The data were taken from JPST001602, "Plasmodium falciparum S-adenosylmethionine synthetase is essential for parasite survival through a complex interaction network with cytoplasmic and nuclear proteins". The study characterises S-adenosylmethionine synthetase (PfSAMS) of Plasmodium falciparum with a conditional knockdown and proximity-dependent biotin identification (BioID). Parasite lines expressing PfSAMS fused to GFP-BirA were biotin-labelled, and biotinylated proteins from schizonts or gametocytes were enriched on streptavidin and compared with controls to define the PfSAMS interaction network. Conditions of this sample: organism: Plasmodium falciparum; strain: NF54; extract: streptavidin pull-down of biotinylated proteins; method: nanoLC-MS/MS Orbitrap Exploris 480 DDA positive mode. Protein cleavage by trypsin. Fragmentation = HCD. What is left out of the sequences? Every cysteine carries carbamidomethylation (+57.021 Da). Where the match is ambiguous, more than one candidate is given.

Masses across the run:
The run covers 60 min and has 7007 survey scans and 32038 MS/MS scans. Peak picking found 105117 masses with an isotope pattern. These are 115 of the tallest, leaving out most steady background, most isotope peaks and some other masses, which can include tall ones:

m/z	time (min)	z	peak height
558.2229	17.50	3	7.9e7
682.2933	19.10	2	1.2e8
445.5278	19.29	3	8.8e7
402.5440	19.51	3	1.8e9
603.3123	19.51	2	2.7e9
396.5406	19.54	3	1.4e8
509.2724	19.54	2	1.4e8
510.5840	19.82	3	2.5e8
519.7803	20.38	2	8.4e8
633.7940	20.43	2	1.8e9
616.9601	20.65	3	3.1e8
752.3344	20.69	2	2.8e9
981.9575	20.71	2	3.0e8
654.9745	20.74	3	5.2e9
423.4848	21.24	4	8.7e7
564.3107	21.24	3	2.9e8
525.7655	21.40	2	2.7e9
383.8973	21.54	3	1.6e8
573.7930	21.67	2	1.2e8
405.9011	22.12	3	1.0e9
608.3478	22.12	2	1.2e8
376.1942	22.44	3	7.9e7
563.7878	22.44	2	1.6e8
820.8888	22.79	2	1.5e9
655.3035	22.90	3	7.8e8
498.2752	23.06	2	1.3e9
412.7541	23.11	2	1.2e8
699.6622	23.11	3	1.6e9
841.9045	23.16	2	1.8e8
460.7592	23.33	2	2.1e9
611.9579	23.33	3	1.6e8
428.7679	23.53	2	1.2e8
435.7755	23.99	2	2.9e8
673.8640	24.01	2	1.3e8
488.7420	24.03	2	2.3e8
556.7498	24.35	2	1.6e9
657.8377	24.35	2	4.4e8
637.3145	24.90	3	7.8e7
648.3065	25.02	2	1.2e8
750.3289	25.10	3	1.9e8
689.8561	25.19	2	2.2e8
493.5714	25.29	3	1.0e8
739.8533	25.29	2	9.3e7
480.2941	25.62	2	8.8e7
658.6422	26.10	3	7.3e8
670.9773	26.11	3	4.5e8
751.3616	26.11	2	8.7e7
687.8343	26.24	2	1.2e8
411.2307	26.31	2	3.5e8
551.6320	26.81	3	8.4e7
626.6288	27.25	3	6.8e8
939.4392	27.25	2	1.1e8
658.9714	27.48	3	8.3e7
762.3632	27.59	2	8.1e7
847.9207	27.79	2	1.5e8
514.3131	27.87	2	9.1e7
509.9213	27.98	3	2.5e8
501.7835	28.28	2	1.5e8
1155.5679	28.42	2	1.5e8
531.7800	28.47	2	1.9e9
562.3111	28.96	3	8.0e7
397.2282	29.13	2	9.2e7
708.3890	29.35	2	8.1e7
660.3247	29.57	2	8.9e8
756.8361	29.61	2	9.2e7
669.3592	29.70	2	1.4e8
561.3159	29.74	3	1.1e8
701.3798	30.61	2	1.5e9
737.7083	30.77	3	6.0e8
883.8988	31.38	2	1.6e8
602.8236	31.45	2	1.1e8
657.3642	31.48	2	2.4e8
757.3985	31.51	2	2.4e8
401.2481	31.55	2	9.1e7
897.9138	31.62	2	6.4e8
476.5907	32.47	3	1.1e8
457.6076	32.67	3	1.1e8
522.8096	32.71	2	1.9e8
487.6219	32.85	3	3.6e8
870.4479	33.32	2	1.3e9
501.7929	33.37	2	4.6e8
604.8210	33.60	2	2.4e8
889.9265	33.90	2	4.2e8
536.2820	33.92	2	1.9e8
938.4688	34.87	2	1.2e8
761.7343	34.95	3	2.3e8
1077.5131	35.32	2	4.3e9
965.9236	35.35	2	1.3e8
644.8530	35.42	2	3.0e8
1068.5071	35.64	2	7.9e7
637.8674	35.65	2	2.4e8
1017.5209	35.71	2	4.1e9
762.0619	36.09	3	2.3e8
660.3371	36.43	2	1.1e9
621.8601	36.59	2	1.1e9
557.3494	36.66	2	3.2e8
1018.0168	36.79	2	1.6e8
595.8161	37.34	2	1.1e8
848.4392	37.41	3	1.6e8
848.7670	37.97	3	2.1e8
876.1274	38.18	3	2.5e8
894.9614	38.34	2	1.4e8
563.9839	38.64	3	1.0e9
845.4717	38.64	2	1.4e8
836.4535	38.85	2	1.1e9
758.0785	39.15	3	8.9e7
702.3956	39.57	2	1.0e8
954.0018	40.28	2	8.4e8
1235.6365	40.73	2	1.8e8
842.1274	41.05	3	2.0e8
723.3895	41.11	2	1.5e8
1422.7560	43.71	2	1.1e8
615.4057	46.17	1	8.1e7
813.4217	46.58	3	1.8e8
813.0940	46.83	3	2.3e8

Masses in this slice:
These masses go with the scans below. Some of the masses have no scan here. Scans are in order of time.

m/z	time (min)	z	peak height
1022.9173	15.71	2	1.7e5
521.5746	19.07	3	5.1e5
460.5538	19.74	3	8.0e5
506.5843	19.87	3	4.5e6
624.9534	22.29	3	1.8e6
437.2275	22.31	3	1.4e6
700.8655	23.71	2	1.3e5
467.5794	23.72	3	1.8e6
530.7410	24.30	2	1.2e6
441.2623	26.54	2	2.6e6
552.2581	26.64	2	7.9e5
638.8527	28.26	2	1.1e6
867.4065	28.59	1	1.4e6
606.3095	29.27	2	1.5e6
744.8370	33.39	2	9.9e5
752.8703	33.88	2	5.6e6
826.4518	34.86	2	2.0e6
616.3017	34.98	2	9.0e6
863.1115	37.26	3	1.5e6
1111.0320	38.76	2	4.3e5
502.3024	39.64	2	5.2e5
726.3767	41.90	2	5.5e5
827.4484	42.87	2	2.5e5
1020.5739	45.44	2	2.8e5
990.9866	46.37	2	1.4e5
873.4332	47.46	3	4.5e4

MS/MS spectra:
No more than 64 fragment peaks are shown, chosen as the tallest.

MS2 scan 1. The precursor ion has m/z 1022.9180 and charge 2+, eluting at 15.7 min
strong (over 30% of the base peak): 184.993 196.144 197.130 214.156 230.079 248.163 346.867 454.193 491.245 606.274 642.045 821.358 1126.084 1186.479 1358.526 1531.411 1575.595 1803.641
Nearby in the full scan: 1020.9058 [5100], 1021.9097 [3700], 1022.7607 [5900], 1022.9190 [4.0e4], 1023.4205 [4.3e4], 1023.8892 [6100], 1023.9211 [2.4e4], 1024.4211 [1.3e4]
Fragment assignments: {"248.163": "y2 +TK", "491.245": "y4 +EN", "606.274": "y5 +D", "821.358": "y7 +TN", "1186.479": "y10 +DSY", "1358.526": "y12 +GD", "454.193": "b4-NH3", "214.156": "a2"}
Best match: QINDSEGDDSYTNDENTK, high, 90%

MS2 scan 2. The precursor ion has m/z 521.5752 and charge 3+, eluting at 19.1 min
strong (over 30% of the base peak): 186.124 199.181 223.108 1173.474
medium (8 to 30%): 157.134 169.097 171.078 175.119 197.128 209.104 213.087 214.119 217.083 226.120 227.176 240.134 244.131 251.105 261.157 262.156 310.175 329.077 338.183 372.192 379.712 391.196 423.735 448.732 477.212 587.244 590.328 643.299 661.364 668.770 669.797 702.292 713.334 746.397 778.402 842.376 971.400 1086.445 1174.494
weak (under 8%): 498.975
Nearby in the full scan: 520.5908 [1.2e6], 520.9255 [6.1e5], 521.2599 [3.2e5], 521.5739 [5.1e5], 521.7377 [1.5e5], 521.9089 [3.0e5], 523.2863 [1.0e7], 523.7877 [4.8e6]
Fragment assignments: {"310.175": "y2 +YK", "713.334": "y5 +CDK", "842.376": "y6 +E", "971.400": "y7 +E", "1086.445": "y8 +D", "1173.474": "y9 +S", "587.244": "y9++", "668.770": "y10++ +Y", "227.176": "b2 +LI", "477.212": "y7-H2O++", "199.181": "a2"}
Best match: LIYSDEECDKYK, very high, 99%

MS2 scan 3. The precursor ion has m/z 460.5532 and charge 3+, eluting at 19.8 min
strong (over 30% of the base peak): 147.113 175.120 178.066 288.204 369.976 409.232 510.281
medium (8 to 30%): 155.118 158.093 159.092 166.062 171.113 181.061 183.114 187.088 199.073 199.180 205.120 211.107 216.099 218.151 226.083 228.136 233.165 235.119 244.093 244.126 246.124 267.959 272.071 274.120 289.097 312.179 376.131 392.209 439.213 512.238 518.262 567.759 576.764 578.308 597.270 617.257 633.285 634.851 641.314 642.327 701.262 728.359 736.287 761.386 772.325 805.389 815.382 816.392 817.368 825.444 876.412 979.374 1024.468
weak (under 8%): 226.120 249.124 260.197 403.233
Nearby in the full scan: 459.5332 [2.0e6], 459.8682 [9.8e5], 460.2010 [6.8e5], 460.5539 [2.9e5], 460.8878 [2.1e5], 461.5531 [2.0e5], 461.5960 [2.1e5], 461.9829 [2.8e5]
Fragment assignments: {"175.120": "y1 +R", "288.204": "y2 +I", "403.233": "y3 +D", "518.262": "y4 +D", "633.285": "y5 +D", "761.386": "y6 +K", "876.412": "y7 +D", "512.238": "y8++ +F", "576.764": "y9++ +E", "228.136": "b2 +LN", "158.093": "y1-NH3", "567.759": "y9-H2O++", "211.107": "b2-NH3"}
Best match: LNEFDKDDDIR, very high, 99%

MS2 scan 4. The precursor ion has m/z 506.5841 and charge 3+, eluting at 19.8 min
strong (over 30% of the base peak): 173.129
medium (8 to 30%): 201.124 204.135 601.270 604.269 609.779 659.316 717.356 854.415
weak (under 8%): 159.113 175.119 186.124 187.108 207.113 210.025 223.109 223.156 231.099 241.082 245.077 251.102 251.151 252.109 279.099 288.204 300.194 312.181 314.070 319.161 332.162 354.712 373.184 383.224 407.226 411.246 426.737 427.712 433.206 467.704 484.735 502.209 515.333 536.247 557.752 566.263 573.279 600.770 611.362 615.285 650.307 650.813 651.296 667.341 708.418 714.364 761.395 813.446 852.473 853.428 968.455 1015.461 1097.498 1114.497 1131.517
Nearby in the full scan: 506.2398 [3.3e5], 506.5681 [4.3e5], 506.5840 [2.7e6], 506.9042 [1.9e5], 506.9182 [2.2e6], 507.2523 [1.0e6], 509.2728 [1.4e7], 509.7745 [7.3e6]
Fragment assignments: {"204.135": "y2 +GK", "319.161": "y3 +D", "433.206": "y4 +N", "604.269": "y6 +GN", "717.356": "y7 +L", "854.415": "y8 +H", "427.712": "y8++", "968.455": "y9 +N", "484.735": "y9++", "1131.517": "y10 +Y", "566.263": "y10++", "609.779": "y11++ +S", "659.316": "y12++ +V", "201.124": "b2 +SI", "300.194": "b3 +V", "186.124": "y2-H2O", "187.108": "y2-NH3", "1114.497": "y10-NH3", "557.752": "y10-NH3++", "600.770": "y11-H2O++", "601.270": "y11-NH3++", "650.307": "y12-H2O++", "173.129": "a2", "223.109": "int. SY-CO", "223.156": "int. HL-CO", "251.102": "int. SY", "251.151": "int. HL", "252.109": "int. NH", "502.209": "int. SYNH", "650.813": "y12-H2O++ isotope"}
Best match: SIVSYNHLGNNDGK, very high, 99%
Probably mixed in: EEYDESGPSIVHR, 3+, precursor 506.57. Ions: y1 175.119, y2 312.181, y3 411.246, y5 611.362, y6 708.418, y8 852.473

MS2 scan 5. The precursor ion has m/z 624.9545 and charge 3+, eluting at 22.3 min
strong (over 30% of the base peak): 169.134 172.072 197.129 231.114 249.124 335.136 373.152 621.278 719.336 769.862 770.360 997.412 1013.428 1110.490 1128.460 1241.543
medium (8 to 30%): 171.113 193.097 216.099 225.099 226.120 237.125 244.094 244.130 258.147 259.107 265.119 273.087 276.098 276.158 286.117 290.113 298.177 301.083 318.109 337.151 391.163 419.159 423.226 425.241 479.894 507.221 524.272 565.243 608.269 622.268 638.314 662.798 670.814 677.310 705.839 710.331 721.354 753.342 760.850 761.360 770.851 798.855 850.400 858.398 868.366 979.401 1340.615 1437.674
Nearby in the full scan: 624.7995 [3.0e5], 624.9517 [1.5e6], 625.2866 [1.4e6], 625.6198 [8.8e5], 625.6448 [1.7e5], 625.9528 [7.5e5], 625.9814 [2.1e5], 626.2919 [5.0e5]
Fragment assignments: none
Best match: no reliable match
Seems to contain ions of: GNNIEITNMDK, 2+, precursor 624.80. Ions: b2 172.072, b3 286.117, y4 507.221, y5 608.269, y6 721.354, y7 850.400

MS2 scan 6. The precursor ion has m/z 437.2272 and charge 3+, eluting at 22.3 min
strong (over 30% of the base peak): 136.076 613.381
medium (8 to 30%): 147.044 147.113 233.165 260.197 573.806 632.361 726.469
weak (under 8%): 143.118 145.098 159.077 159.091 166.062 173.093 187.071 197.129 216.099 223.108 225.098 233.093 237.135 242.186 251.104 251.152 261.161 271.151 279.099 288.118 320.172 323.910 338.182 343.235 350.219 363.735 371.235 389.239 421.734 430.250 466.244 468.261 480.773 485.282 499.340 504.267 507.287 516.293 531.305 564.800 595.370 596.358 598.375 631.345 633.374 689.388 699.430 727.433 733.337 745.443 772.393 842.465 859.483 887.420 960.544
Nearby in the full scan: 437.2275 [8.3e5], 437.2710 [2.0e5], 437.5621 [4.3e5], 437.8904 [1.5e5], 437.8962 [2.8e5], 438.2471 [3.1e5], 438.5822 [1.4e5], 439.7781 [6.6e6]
Fragment assignments: {"147.113": "y1 +K", "260.197": "y2 +L", "389.239": "y3 +E", "504.267": "y4 +D", "632.361": "y5 +K", "745.443": "y6 +L", "859.483": "y7 +N", "430.250": "y7++", "960.544": "y8 +T", "480.773": "y8++", "516.293": "y9++ +A", "573.806": "y10++ +D", "279.099": "b2 +YD", "242.186": "y2-H2O", "371.235": "y3-H2O", "727.433": "y6-H2O", "842.465": "y7-NH3", "421.734": "y7-NH3++", "507.287": "y9-H2O++", "564.800": "y10-H2O++", "251.104": "a2", "145.098": "int. AT-CO", "159.077": "int. DA-CO", "173.093": "int. AT", "187.071": "int. DA", "216.099": "int. TN", "288.118": "int. DAT", "136.076": "Y immonium"}
Best match: YDATNLKDELK, very high, 99%

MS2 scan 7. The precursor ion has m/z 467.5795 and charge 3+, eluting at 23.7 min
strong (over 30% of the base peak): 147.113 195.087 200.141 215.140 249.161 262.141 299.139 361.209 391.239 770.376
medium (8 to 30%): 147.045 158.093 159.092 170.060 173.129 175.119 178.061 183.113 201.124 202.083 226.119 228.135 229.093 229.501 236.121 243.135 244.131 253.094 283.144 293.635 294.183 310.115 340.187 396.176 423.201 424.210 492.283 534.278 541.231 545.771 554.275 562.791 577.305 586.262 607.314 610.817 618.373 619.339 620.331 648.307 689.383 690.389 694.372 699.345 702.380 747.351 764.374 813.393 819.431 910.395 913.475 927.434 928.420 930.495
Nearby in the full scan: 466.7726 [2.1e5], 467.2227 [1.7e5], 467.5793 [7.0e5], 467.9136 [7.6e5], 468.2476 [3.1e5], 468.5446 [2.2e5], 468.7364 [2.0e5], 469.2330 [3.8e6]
Fragment assignments: {"147.113": "y1 +K", "262.141": "y2 +D", "361.209": "y3 +V", "702.380": "y6 +NNI", "930.495": "y8 +DI", "534.278": "y9++ +H", "562.791": "y10++ +G", "619.339": "y11++ +L", "236.121": "b4++", "586.262": "b5 +D", "293.635": "b5++", "699.345": "b6 +I", "813.393": "b7 +N", "927.434": "b8 +N", "244.131": "y2-H2O", "913.475": "y8-NH3", "554.275": "y10-NH3++", "610.817": "y11-NH3++", "910.395": "b8-NH3", "249.161": "a2", "195.087": "int. GH", "200.141": "int. IN-CO", "228.135": "int. IN", "229.093": "int. NN", "253.094": "int. HD", "310.115": "int. GHD", "423.201": "int. LGHD"}
Best match: YLGHDINNIVDK, very high, 99%

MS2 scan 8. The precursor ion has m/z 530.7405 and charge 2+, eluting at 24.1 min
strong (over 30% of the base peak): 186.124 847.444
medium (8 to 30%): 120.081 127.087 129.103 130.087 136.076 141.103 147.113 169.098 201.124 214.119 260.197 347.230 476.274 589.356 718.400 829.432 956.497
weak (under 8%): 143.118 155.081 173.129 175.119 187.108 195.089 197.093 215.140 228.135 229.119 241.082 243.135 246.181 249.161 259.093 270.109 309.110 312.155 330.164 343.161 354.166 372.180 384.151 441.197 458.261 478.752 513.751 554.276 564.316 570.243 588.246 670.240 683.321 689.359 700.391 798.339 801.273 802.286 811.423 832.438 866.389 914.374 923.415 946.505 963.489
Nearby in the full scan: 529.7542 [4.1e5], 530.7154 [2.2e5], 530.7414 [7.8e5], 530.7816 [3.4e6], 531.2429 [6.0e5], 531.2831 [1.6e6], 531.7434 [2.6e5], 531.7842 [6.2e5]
Fragment assignments: {"147.113": "y1 +K", "260.197": "y2 +L", "866.389": "y6", "923.415": "y7 +G", "195.089": "b2 +HG", "670.240": "b5 +WCE", "801.273": "b6 +M", "914.374": "b7 +L", "129.103": "y1-H2O", "130.087": "y1-NH3"}
Best match: HGWCEMLK, high, 90%

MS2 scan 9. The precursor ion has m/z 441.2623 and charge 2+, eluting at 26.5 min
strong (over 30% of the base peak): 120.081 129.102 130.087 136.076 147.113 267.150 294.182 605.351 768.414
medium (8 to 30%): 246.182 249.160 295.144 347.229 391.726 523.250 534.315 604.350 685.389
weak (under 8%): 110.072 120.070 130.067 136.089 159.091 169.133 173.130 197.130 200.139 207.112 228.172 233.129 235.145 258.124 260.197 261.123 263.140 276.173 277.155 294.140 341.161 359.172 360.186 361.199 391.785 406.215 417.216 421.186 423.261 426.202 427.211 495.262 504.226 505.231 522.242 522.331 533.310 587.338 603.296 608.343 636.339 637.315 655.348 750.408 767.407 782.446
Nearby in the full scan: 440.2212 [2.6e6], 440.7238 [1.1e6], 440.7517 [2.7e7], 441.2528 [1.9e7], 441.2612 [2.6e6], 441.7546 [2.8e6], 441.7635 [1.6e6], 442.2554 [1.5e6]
Fragment assignments: {"147.113": "y1 +K", "260.197": "y2 +I", "423.261": "y3 +Y", "522.331": "y4 +V", "685.389": "y5 +Y", "782.446": "y6 +P", "391.726": "y6++", "197.130": "b2 +VP", "129.102": "y1-H2O", "130.087": "y1-NH3", "169.133": "a2", "426.202": "int. YVY", "636.339": "int. PYVYI", "136.076": "Y immonium"}
Best match: VPYVYIK, very high, 99%
Probably mixed in: IYAWTVK, 2+, precursor 440.75. Ions: y2 246.182, b2 277.155, y3 347.229, y4 533.310, y5 604.350, y6 767.407

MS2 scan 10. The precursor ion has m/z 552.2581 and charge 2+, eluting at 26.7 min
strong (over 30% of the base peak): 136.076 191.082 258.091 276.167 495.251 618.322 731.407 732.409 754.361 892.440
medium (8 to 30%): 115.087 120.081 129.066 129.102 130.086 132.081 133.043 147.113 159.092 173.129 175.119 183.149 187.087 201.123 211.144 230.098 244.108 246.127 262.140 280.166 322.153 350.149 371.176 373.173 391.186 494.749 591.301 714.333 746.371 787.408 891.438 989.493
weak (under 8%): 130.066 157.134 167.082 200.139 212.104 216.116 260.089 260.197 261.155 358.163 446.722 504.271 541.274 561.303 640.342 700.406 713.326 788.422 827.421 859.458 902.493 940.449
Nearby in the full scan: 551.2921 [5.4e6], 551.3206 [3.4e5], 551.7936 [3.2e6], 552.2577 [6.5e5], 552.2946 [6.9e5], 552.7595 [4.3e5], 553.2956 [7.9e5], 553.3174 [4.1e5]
Fragment assignments: {"147.113": "y1 +K", "262.140": "y2 +D", "391.186": "y3 +E", "504.271": "y4 +I", "591.301": "y5 +S", "754.361": "y6 +Y", "940.449": "y7 +W", "350.149": "b2 +YW", "713.326": "b5 +YSI", "129.102": "y1-H2O", "130.086": "y1-NH3", "373.173": "y3-H2O", "322.153": "a2", "358.163": "int. IED", "136.076": "Y immonium", "159.092": "W immonium"}
Best match: YWYSIEDK, very high, 99%

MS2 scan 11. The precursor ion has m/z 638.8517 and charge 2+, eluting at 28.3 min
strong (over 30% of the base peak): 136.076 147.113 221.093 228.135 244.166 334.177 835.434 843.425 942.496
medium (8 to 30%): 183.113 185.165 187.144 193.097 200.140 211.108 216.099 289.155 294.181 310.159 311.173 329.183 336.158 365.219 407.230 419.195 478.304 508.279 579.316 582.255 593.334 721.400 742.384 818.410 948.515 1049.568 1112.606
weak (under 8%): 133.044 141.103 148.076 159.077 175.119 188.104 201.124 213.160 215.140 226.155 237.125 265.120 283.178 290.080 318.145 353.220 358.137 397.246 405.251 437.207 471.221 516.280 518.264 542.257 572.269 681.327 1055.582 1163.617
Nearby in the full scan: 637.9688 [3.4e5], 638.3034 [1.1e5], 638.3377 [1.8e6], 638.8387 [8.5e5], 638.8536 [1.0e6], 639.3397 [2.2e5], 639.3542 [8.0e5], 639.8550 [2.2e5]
Fragment assignments: {"147.113": "y1 +K", "294.181": "y2 +F", "365.219": "y3 +A", "478.304": "y4 +I", "593.334": "y5 +D", "835.434": "y7 +NQ", "948.515": "y8 +L", "1049.568": "y9 +T", "1163.617": "y10 +N", "228.135": "b2 +LN", "329.183": "b3 +T", "818.410": "y7-NH3", "516.280": "y9-H2O++", "211.108": "b2-NH3", "311.173": "b3-H2O", "200.140": "a2", "358.137": "int. NQD", "471.221": "int. LNQD"}
Best match: LNTLNQDIAFK, very high, 99%
Probably mixed in: YGLVTYATYPK, 2+, precursor 638.34. Ions: b2 221.093, y2 244.166, b3 334.177, y3 407.230, y4 508.279, y5 579.316, y6 742.384, y7 843.425, y8 942.496, y9 1055.582, y10 1112.606

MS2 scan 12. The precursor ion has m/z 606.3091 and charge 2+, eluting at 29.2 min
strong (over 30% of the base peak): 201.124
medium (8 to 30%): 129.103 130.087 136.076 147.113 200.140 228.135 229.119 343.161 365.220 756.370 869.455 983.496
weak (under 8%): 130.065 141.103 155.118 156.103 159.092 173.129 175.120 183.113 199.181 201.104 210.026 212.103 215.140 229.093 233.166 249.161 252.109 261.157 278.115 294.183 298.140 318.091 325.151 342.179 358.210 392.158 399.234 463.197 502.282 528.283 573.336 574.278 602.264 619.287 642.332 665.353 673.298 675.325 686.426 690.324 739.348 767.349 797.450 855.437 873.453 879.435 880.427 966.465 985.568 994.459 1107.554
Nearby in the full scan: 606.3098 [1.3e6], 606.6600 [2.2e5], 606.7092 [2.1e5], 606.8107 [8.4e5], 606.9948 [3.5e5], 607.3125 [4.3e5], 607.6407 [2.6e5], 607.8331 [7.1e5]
Fragment assignments: {"147.113": "y1 +K", "294.183": "y2 +F", "365.220": "y3 +A", "528.283": "y4 +Y", "642.332": "y5 +N", "756.370": "y6 +N", "869.455": "y7 +I", "983.496": "y8 +N", "229.119": "b2 +DI", "343.161": "b3 +N", "129.103": "y1-H2O", "130.087": "y1-NH3", "739.348": "y6-NH3", "966.465": "y8-NH3", "325.151": "b3-H2O", "201.124": "a2", "200.140": "int. IN-CO", "228.135": "int. IN", "229.093": "int. NN", "278.115": "int. NY", "342.179": "int. NIN", "392.158": "int. NNY", "463.197": "int. NNYA", "136.076": "Y immonium"}
Best match: DININNYAFK, very high, 99%

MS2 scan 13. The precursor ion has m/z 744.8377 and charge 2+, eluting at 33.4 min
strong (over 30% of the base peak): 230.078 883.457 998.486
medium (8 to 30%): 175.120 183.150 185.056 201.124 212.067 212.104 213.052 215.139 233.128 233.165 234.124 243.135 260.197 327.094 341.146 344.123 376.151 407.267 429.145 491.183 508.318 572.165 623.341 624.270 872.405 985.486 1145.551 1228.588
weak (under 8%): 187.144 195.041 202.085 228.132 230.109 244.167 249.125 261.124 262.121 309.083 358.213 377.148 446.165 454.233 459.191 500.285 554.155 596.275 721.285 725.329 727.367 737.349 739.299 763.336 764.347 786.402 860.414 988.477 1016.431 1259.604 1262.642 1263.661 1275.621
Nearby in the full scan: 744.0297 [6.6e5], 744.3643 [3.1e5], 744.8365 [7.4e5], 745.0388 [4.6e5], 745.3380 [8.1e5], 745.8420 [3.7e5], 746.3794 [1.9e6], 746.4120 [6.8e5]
Fragment assignments: {"260.197": "y2 +IK", "407.267": "y3 +F", "508.318": "y4 +T", "623.341": "y5 +D", "786.402": "y6 +Y", "883.457": "y7 +P", "998.486": "y8 +D", "1145.551": "y9 +F", "1259.604": "y10 +N", "230.078": "b2 +DN", "344.123": "b3 +N", "491.183": "b4 +F", "212.067": "b2-H2O", "213.052": "b2-NH3", "327.094": "b3-NH3", "202.085": "a2", "233.128": "int. PY-CO", "234.124": "int. NF-CO", "249.125": "int. TF", "261.124": "int. PY", "262.121": "int. NF", "376.151": "int. DPY", "377.148": "int. NFD", "624.270": "int. PYDTF", "737.349": "int. PYDTFI"}
Best match: DNNFDPYDTFIK, very high, 99%

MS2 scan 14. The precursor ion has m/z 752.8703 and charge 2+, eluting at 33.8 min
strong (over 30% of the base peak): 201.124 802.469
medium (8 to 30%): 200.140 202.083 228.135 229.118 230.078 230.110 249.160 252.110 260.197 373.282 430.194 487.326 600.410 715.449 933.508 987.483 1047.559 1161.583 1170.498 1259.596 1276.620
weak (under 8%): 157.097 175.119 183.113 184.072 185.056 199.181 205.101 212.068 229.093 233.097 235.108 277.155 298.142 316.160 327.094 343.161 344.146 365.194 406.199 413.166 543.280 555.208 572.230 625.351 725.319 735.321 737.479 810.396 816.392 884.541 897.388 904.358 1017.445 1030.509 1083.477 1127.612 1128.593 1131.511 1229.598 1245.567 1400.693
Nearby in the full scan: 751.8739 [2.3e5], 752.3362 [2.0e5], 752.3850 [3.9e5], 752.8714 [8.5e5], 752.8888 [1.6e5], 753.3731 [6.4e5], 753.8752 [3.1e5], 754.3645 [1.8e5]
Fragment assignments: {"260.197": "y2 +LK", "373.282": "y3 +I", "487.326": "y4 +N", "600.410": "y5 +L", "802.469": "y7 +SD", "933.508": "y8 +M", "1047.559": "y9 +N", "1161.583": "y10 +N", "1276.620": "y11 +D", "229.118": "b2 +DL", "344.146": "b3 +D", "572.230": "b5 +NN", "1259.596": "y11-NH3", "555.208": "b5-NH3", "201.124": "a2", "200.140": "int. LN-CO", "202.083": "int. DN-CO", "228.135": "int. LN", "229.093": "int. NN", "230.078": "int. DN", "343.161": "int. LDN", "430.194": "int. SDLN"}
Best match: DLDNNMSDLNILK, very high, 99%

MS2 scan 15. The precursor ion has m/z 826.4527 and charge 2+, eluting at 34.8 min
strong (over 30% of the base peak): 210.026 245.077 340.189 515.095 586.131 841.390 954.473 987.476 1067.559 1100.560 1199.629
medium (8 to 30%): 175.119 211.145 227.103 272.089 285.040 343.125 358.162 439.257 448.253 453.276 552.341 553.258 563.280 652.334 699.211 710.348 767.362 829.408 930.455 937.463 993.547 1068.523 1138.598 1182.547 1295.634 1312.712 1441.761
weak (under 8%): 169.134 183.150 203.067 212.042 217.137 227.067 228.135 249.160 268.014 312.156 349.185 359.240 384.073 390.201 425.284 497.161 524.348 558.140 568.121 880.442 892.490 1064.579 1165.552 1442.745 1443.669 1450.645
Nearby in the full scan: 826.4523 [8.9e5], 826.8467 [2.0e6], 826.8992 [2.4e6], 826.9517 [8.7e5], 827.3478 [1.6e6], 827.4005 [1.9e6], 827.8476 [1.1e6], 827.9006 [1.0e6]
Fragment assignments: {"175.119": "y1 +R", "359.240": "y3 +AL", "829.408": "y7", "930.455": "y8 +T", "987.476": "y9 +G", "1100.560": "y10 +I", "1199.629": "y11 +V", "1312.712": "y12 +I", "1441.761": "y13 +E", "211.145": "b2 +IP", "340.189": "b3 +E", "453.276": "b4 +I", "552.341": "b5 +V", "183.150": "a2", "524.348": "a5", "439.257": "int. PEIV"}
Best match: IPEIVIGTPEEDALR, very high, 99%
Probably mixed in: EDILNMGIDVYNEK, 2+, precursor 826.90. Ions: b2 245.077, b3 358.162, y3 390.201, y5 652.334, y6 767.362, y7 880.442, y8 937.463, y10 1182.547, y11 1295.634

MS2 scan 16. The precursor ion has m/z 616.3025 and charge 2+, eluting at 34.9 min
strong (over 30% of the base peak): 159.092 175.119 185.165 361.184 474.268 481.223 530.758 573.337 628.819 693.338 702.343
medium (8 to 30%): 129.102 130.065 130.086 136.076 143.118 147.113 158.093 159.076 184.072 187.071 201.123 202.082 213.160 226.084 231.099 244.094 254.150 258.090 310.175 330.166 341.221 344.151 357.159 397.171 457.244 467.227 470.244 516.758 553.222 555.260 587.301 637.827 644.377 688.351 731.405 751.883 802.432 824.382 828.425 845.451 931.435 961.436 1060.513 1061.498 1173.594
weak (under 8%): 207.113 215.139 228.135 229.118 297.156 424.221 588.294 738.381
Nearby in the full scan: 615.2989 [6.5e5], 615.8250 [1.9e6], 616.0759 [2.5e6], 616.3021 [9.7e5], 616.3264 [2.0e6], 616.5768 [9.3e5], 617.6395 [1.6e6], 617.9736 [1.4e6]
Fragment assignments: {"147.113": "y1 +K", "802.432": "y6", "244.094": "b2 +EN", "129.102": "y1-H2O", "130.086": "y1-NH3", "226.084": "b2-H2O", "159.092": "W immonium"}
Best match: ENWWPCVIK, high, 90%
Probably mixed in: VLETHEDHVITEVLNSAVIGER, 4+, precursor 615.83. Ions: y1 175.119, b2 213.160, y3 361.184, y4 474.268, y5 573.337, y6 644.377, y7 731.405, b7 824.382, y8 845.451, b8 961.436, b9 1060.513, b10 1173.594

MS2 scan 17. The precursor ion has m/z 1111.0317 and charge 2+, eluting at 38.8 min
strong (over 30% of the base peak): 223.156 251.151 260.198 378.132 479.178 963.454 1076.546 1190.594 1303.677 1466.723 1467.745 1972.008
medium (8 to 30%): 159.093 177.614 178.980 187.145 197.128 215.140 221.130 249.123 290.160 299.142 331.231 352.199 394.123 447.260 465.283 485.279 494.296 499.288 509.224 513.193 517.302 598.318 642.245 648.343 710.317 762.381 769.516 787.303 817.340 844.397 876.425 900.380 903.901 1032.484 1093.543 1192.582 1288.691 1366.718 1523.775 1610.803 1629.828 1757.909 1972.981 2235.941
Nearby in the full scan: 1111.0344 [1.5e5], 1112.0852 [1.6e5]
Fragment assignments: {"260.198": "y2 +LK", "517.302": "y4 +EQ", "648.343": "y5 +M", "762.381": "y6 +N", "876.425": "y7 +N", "963.454": "y8 +S", "1076.546": "y9 +L", "1190.594": "y10 +N", "1303.677": "y11 +L", "1466.723": "y12 +Y", "215.140": "b2 +IT", "499.288": "y4-H2O", "197.128": "b2-H2O", "900.380": "b7-H2O", "187.145": "a2", "221.130": "int. TF-CO", "249.123": "int. TF", "378.132": "int. FDD", "479.178": "int. TFDD"}
Best match: ITFDDYYLNLSNNMEQLK, very high, 99%

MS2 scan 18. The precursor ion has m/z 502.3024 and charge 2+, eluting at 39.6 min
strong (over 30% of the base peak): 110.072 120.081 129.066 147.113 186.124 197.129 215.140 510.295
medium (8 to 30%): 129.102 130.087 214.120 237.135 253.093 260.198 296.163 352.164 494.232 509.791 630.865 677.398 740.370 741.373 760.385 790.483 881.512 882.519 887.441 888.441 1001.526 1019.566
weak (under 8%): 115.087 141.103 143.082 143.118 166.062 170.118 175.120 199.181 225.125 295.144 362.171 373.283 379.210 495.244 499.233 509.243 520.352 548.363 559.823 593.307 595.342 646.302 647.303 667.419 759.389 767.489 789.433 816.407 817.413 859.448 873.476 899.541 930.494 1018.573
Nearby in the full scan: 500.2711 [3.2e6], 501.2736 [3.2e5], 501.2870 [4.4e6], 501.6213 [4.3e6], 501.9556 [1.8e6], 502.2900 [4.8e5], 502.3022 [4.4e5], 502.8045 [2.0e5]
Fragment assignments: {"175.120": "y1 +R", "548.363": "y4 +FLL", "677.398": "y5 +E", "790.483": "y6 +I", "214.120": "b2 +NV", "186.124": "a2", "120.081": "F immonium"}
Best match: NVIEFLLR, low, 45%
Probably mixed in: EIAAVHDVFFLIK, 3+, precursor 501.29. Ions: y1 147.113, y2 260.198, y3 373.283, y4 520.352, y5 667.419, y7 881.512, y8 1018.573

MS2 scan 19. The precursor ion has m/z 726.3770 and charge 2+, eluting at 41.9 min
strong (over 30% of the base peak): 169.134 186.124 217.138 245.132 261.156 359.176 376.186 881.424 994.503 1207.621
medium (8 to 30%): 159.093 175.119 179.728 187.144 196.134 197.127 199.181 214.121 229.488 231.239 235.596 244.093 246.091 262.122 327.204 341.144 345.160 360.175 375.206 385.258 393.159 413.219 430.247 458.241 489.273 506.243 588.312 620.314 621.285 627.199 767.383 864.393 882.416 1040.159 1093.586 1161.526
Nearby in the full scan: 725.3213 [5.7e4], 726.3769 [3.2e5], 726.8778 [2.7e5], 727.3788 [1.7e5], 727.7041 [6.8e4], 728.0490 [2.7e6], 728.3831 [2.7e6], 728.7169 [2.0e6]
Fragment assignments: {"261.156": "y2 +NK", "376.186": "y3 +D", "489.273": "y4 +I", "620.314": "y5 +M", "767.383": "y6 +F", "881.424": "y7 +N", "994.503": "y8 +L", "1093.586": "y9 +V", "1207.621": "y10 +N", "245.132": "b2 +LM", "359.176": "b3 +N", "458.241": "b4 +V", "864.393": "y7-NH3", "217.138": "a2", "430.247": "a4", "186.124": "int. NV-CO", "214.121": "int. NV", "246.091": "int. MN", "262.122": "int. NF", "327.204": "int. NVL", "345.160": "int. MNV", "375.206": "int. LNF", "393.159": "int. NFM", "506.243": "int. LNFM"}
Best match: LMNVLNFMIDNK, very high, 99%

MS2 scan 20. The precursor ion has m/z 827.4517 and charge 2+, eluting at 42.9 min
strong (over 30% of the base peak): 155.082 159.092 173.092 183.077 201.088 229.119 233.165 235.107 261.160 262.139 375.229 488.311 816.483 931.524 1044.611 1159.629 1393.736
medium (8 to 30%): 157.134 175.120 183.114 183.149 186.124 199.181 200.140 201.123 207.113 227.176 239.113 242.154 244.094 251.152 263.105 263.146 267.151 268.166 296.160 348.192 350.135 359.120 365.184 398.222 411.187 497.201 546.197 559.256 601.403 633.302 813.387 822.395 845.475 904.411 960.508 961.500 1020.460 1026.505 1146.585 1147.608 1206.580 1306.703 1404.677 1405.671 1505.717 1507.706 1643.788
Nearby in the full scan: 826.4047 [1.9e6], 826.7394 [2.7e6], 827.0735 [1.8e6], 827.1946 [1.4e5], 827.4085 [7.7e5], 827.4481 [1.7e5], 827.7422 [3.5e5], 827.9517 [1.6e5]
Fragment assignments: {"175.120": "y1 +R", "375.229": "y3 +LS", "488.311": "y4 +I", "601.403": "y5 +L", "816.483": "y7 +NT", "931.524": "y8 +D", "1044.611": "y9 +L", "1159.629": "y10 +D", "1306.703": "y11 +F", "1393.736": "y12 +S", "261.160": "b2 +IF", "348.192": "b3 +S", "233.165": "a2", "350.135": "int. SFD", "497.201": "int. FSFD"}
Best match: IFSFDLDNTLILSR, very high, 99%

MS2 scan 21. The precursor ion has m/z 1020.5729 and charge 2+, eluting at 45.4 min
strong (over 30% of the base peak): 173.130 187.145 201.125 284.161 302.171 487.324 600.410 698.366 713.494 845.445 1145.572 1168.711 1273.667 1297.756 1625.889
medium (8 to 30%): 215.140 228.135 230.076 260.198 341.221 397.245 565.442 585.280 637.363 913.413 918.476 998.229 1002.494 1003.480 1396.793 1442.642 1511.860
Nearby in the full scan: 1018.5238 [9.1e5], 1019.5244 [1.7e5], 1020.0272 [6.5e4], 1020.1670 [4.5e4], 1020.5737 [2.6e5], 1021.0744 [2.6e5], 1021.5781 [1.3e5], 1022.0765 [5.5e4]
Fragment assignments: {"260.198": "y2 +LK", "487.324": "y4 +NL", "600.410": "y5 +I", "713.494": "y6 +L", "1168.711": "y10", "1297.756": "y11 +E", "1511.860": "y13 +DV", "1625.889": "y14 +N", "201.125": "b2 +SL", "302.171": "b3 +T", "284.161": "b3-H2O", "397.245": "b4-H2O", "173.130": "a2", "187.145": "int. LT-CO", "215.140": "int. LT", "228.135": "int. IN", "230.076": "int. ND", "341.221": "int. NIL"}
Best match: SLTINDVENNNILINLLK, very high, 99%

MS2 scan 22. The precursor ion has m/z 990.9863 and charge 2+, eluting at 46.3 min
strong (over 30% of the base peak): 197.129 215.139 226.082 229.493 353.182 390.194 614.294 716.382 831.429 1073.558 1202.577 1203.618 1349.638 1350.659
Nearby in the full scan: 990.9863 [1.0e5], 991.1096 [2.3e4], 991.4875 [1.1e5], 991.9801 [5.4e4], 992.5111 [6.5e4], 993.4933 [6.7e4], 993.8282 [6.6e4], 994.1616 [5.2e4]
Fragment assignments: {"390.194": "y3 +NEK", "716.382": "y6 +NLV", "831.429": "y7 +D", "1073.558": "y9 +EI", "1202.577": "y10 +E", "1349.638": "y11 +F", "353.182": "b3-H2O", "614.294": "b5-H2O", "215.139": "a2"}
Best match: EIQNFFEEIDNLVNEK, high, 90%

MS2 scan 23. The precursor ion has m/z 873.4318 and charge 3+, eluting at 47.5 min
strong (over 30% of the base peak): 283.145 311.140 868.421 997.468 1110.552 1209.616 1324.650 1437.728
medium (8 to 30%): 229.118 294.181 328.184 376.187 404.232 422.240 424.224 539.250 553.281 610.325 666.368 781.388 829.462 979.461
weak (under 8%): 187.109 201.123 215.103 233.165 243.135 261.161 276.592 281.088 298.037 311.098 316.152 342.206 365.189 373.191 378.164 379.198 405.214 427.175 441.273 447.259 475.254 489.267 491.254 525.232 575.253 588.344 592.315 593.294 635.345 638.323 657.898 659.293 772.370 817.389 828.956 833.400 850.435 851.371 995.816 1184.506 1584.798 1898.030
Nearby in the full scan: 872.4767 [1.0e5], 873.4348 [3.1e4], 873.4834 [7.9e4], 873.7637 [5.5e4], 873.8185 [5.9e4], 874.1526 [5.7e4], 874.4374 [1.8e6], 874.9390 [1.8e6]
Fragment assignments: none
Best match: no peptide assigned

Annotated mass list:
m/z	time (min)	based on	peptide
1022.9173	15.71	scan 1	QINDSEGDDSYTNDENTK
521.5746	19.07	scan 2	LIYSDEECDKYK
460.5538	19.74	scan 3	LNEFDKDDDIR
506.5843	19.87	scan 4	SIVSYNHLGNNDGK
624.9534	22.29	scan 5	unlabelled
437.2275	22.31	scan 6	YDATNLKDELK
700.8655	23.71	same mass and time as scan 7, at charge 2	YLGHDINNIVDK
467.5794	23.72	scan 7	YLGHDINNIVDK
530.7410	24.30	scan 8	HGWCEMLK
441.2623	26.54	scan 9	VPYVYIK
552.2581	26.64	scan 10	YWYSIEDK
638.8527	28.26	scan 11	LNTLNQDIAFK
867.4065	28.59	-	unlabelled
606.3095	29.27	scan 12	DININNYAFK
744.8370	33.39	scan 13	DNNFDPYDTFIK
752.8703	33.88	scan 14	DLDNNMSDLNILK
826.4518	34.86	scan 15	IPEIVIGTPEEDALR
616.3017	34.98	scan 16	ENWWPCVIK
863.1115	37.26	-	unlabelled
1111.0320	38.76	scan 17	ITFDDYYLNLSNNMEQLK
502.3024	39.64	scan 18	NVIEFLLR (only a guess)
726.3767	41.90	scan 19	LMNVLNFMIDNK
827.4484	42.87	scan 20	IFSFDLDNTLILSR
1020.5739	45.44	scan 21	SLTINDVENNNILINLLK
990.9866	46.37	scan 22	EIQNFFEEIDNLVNEK
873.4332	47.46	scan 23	unlabelled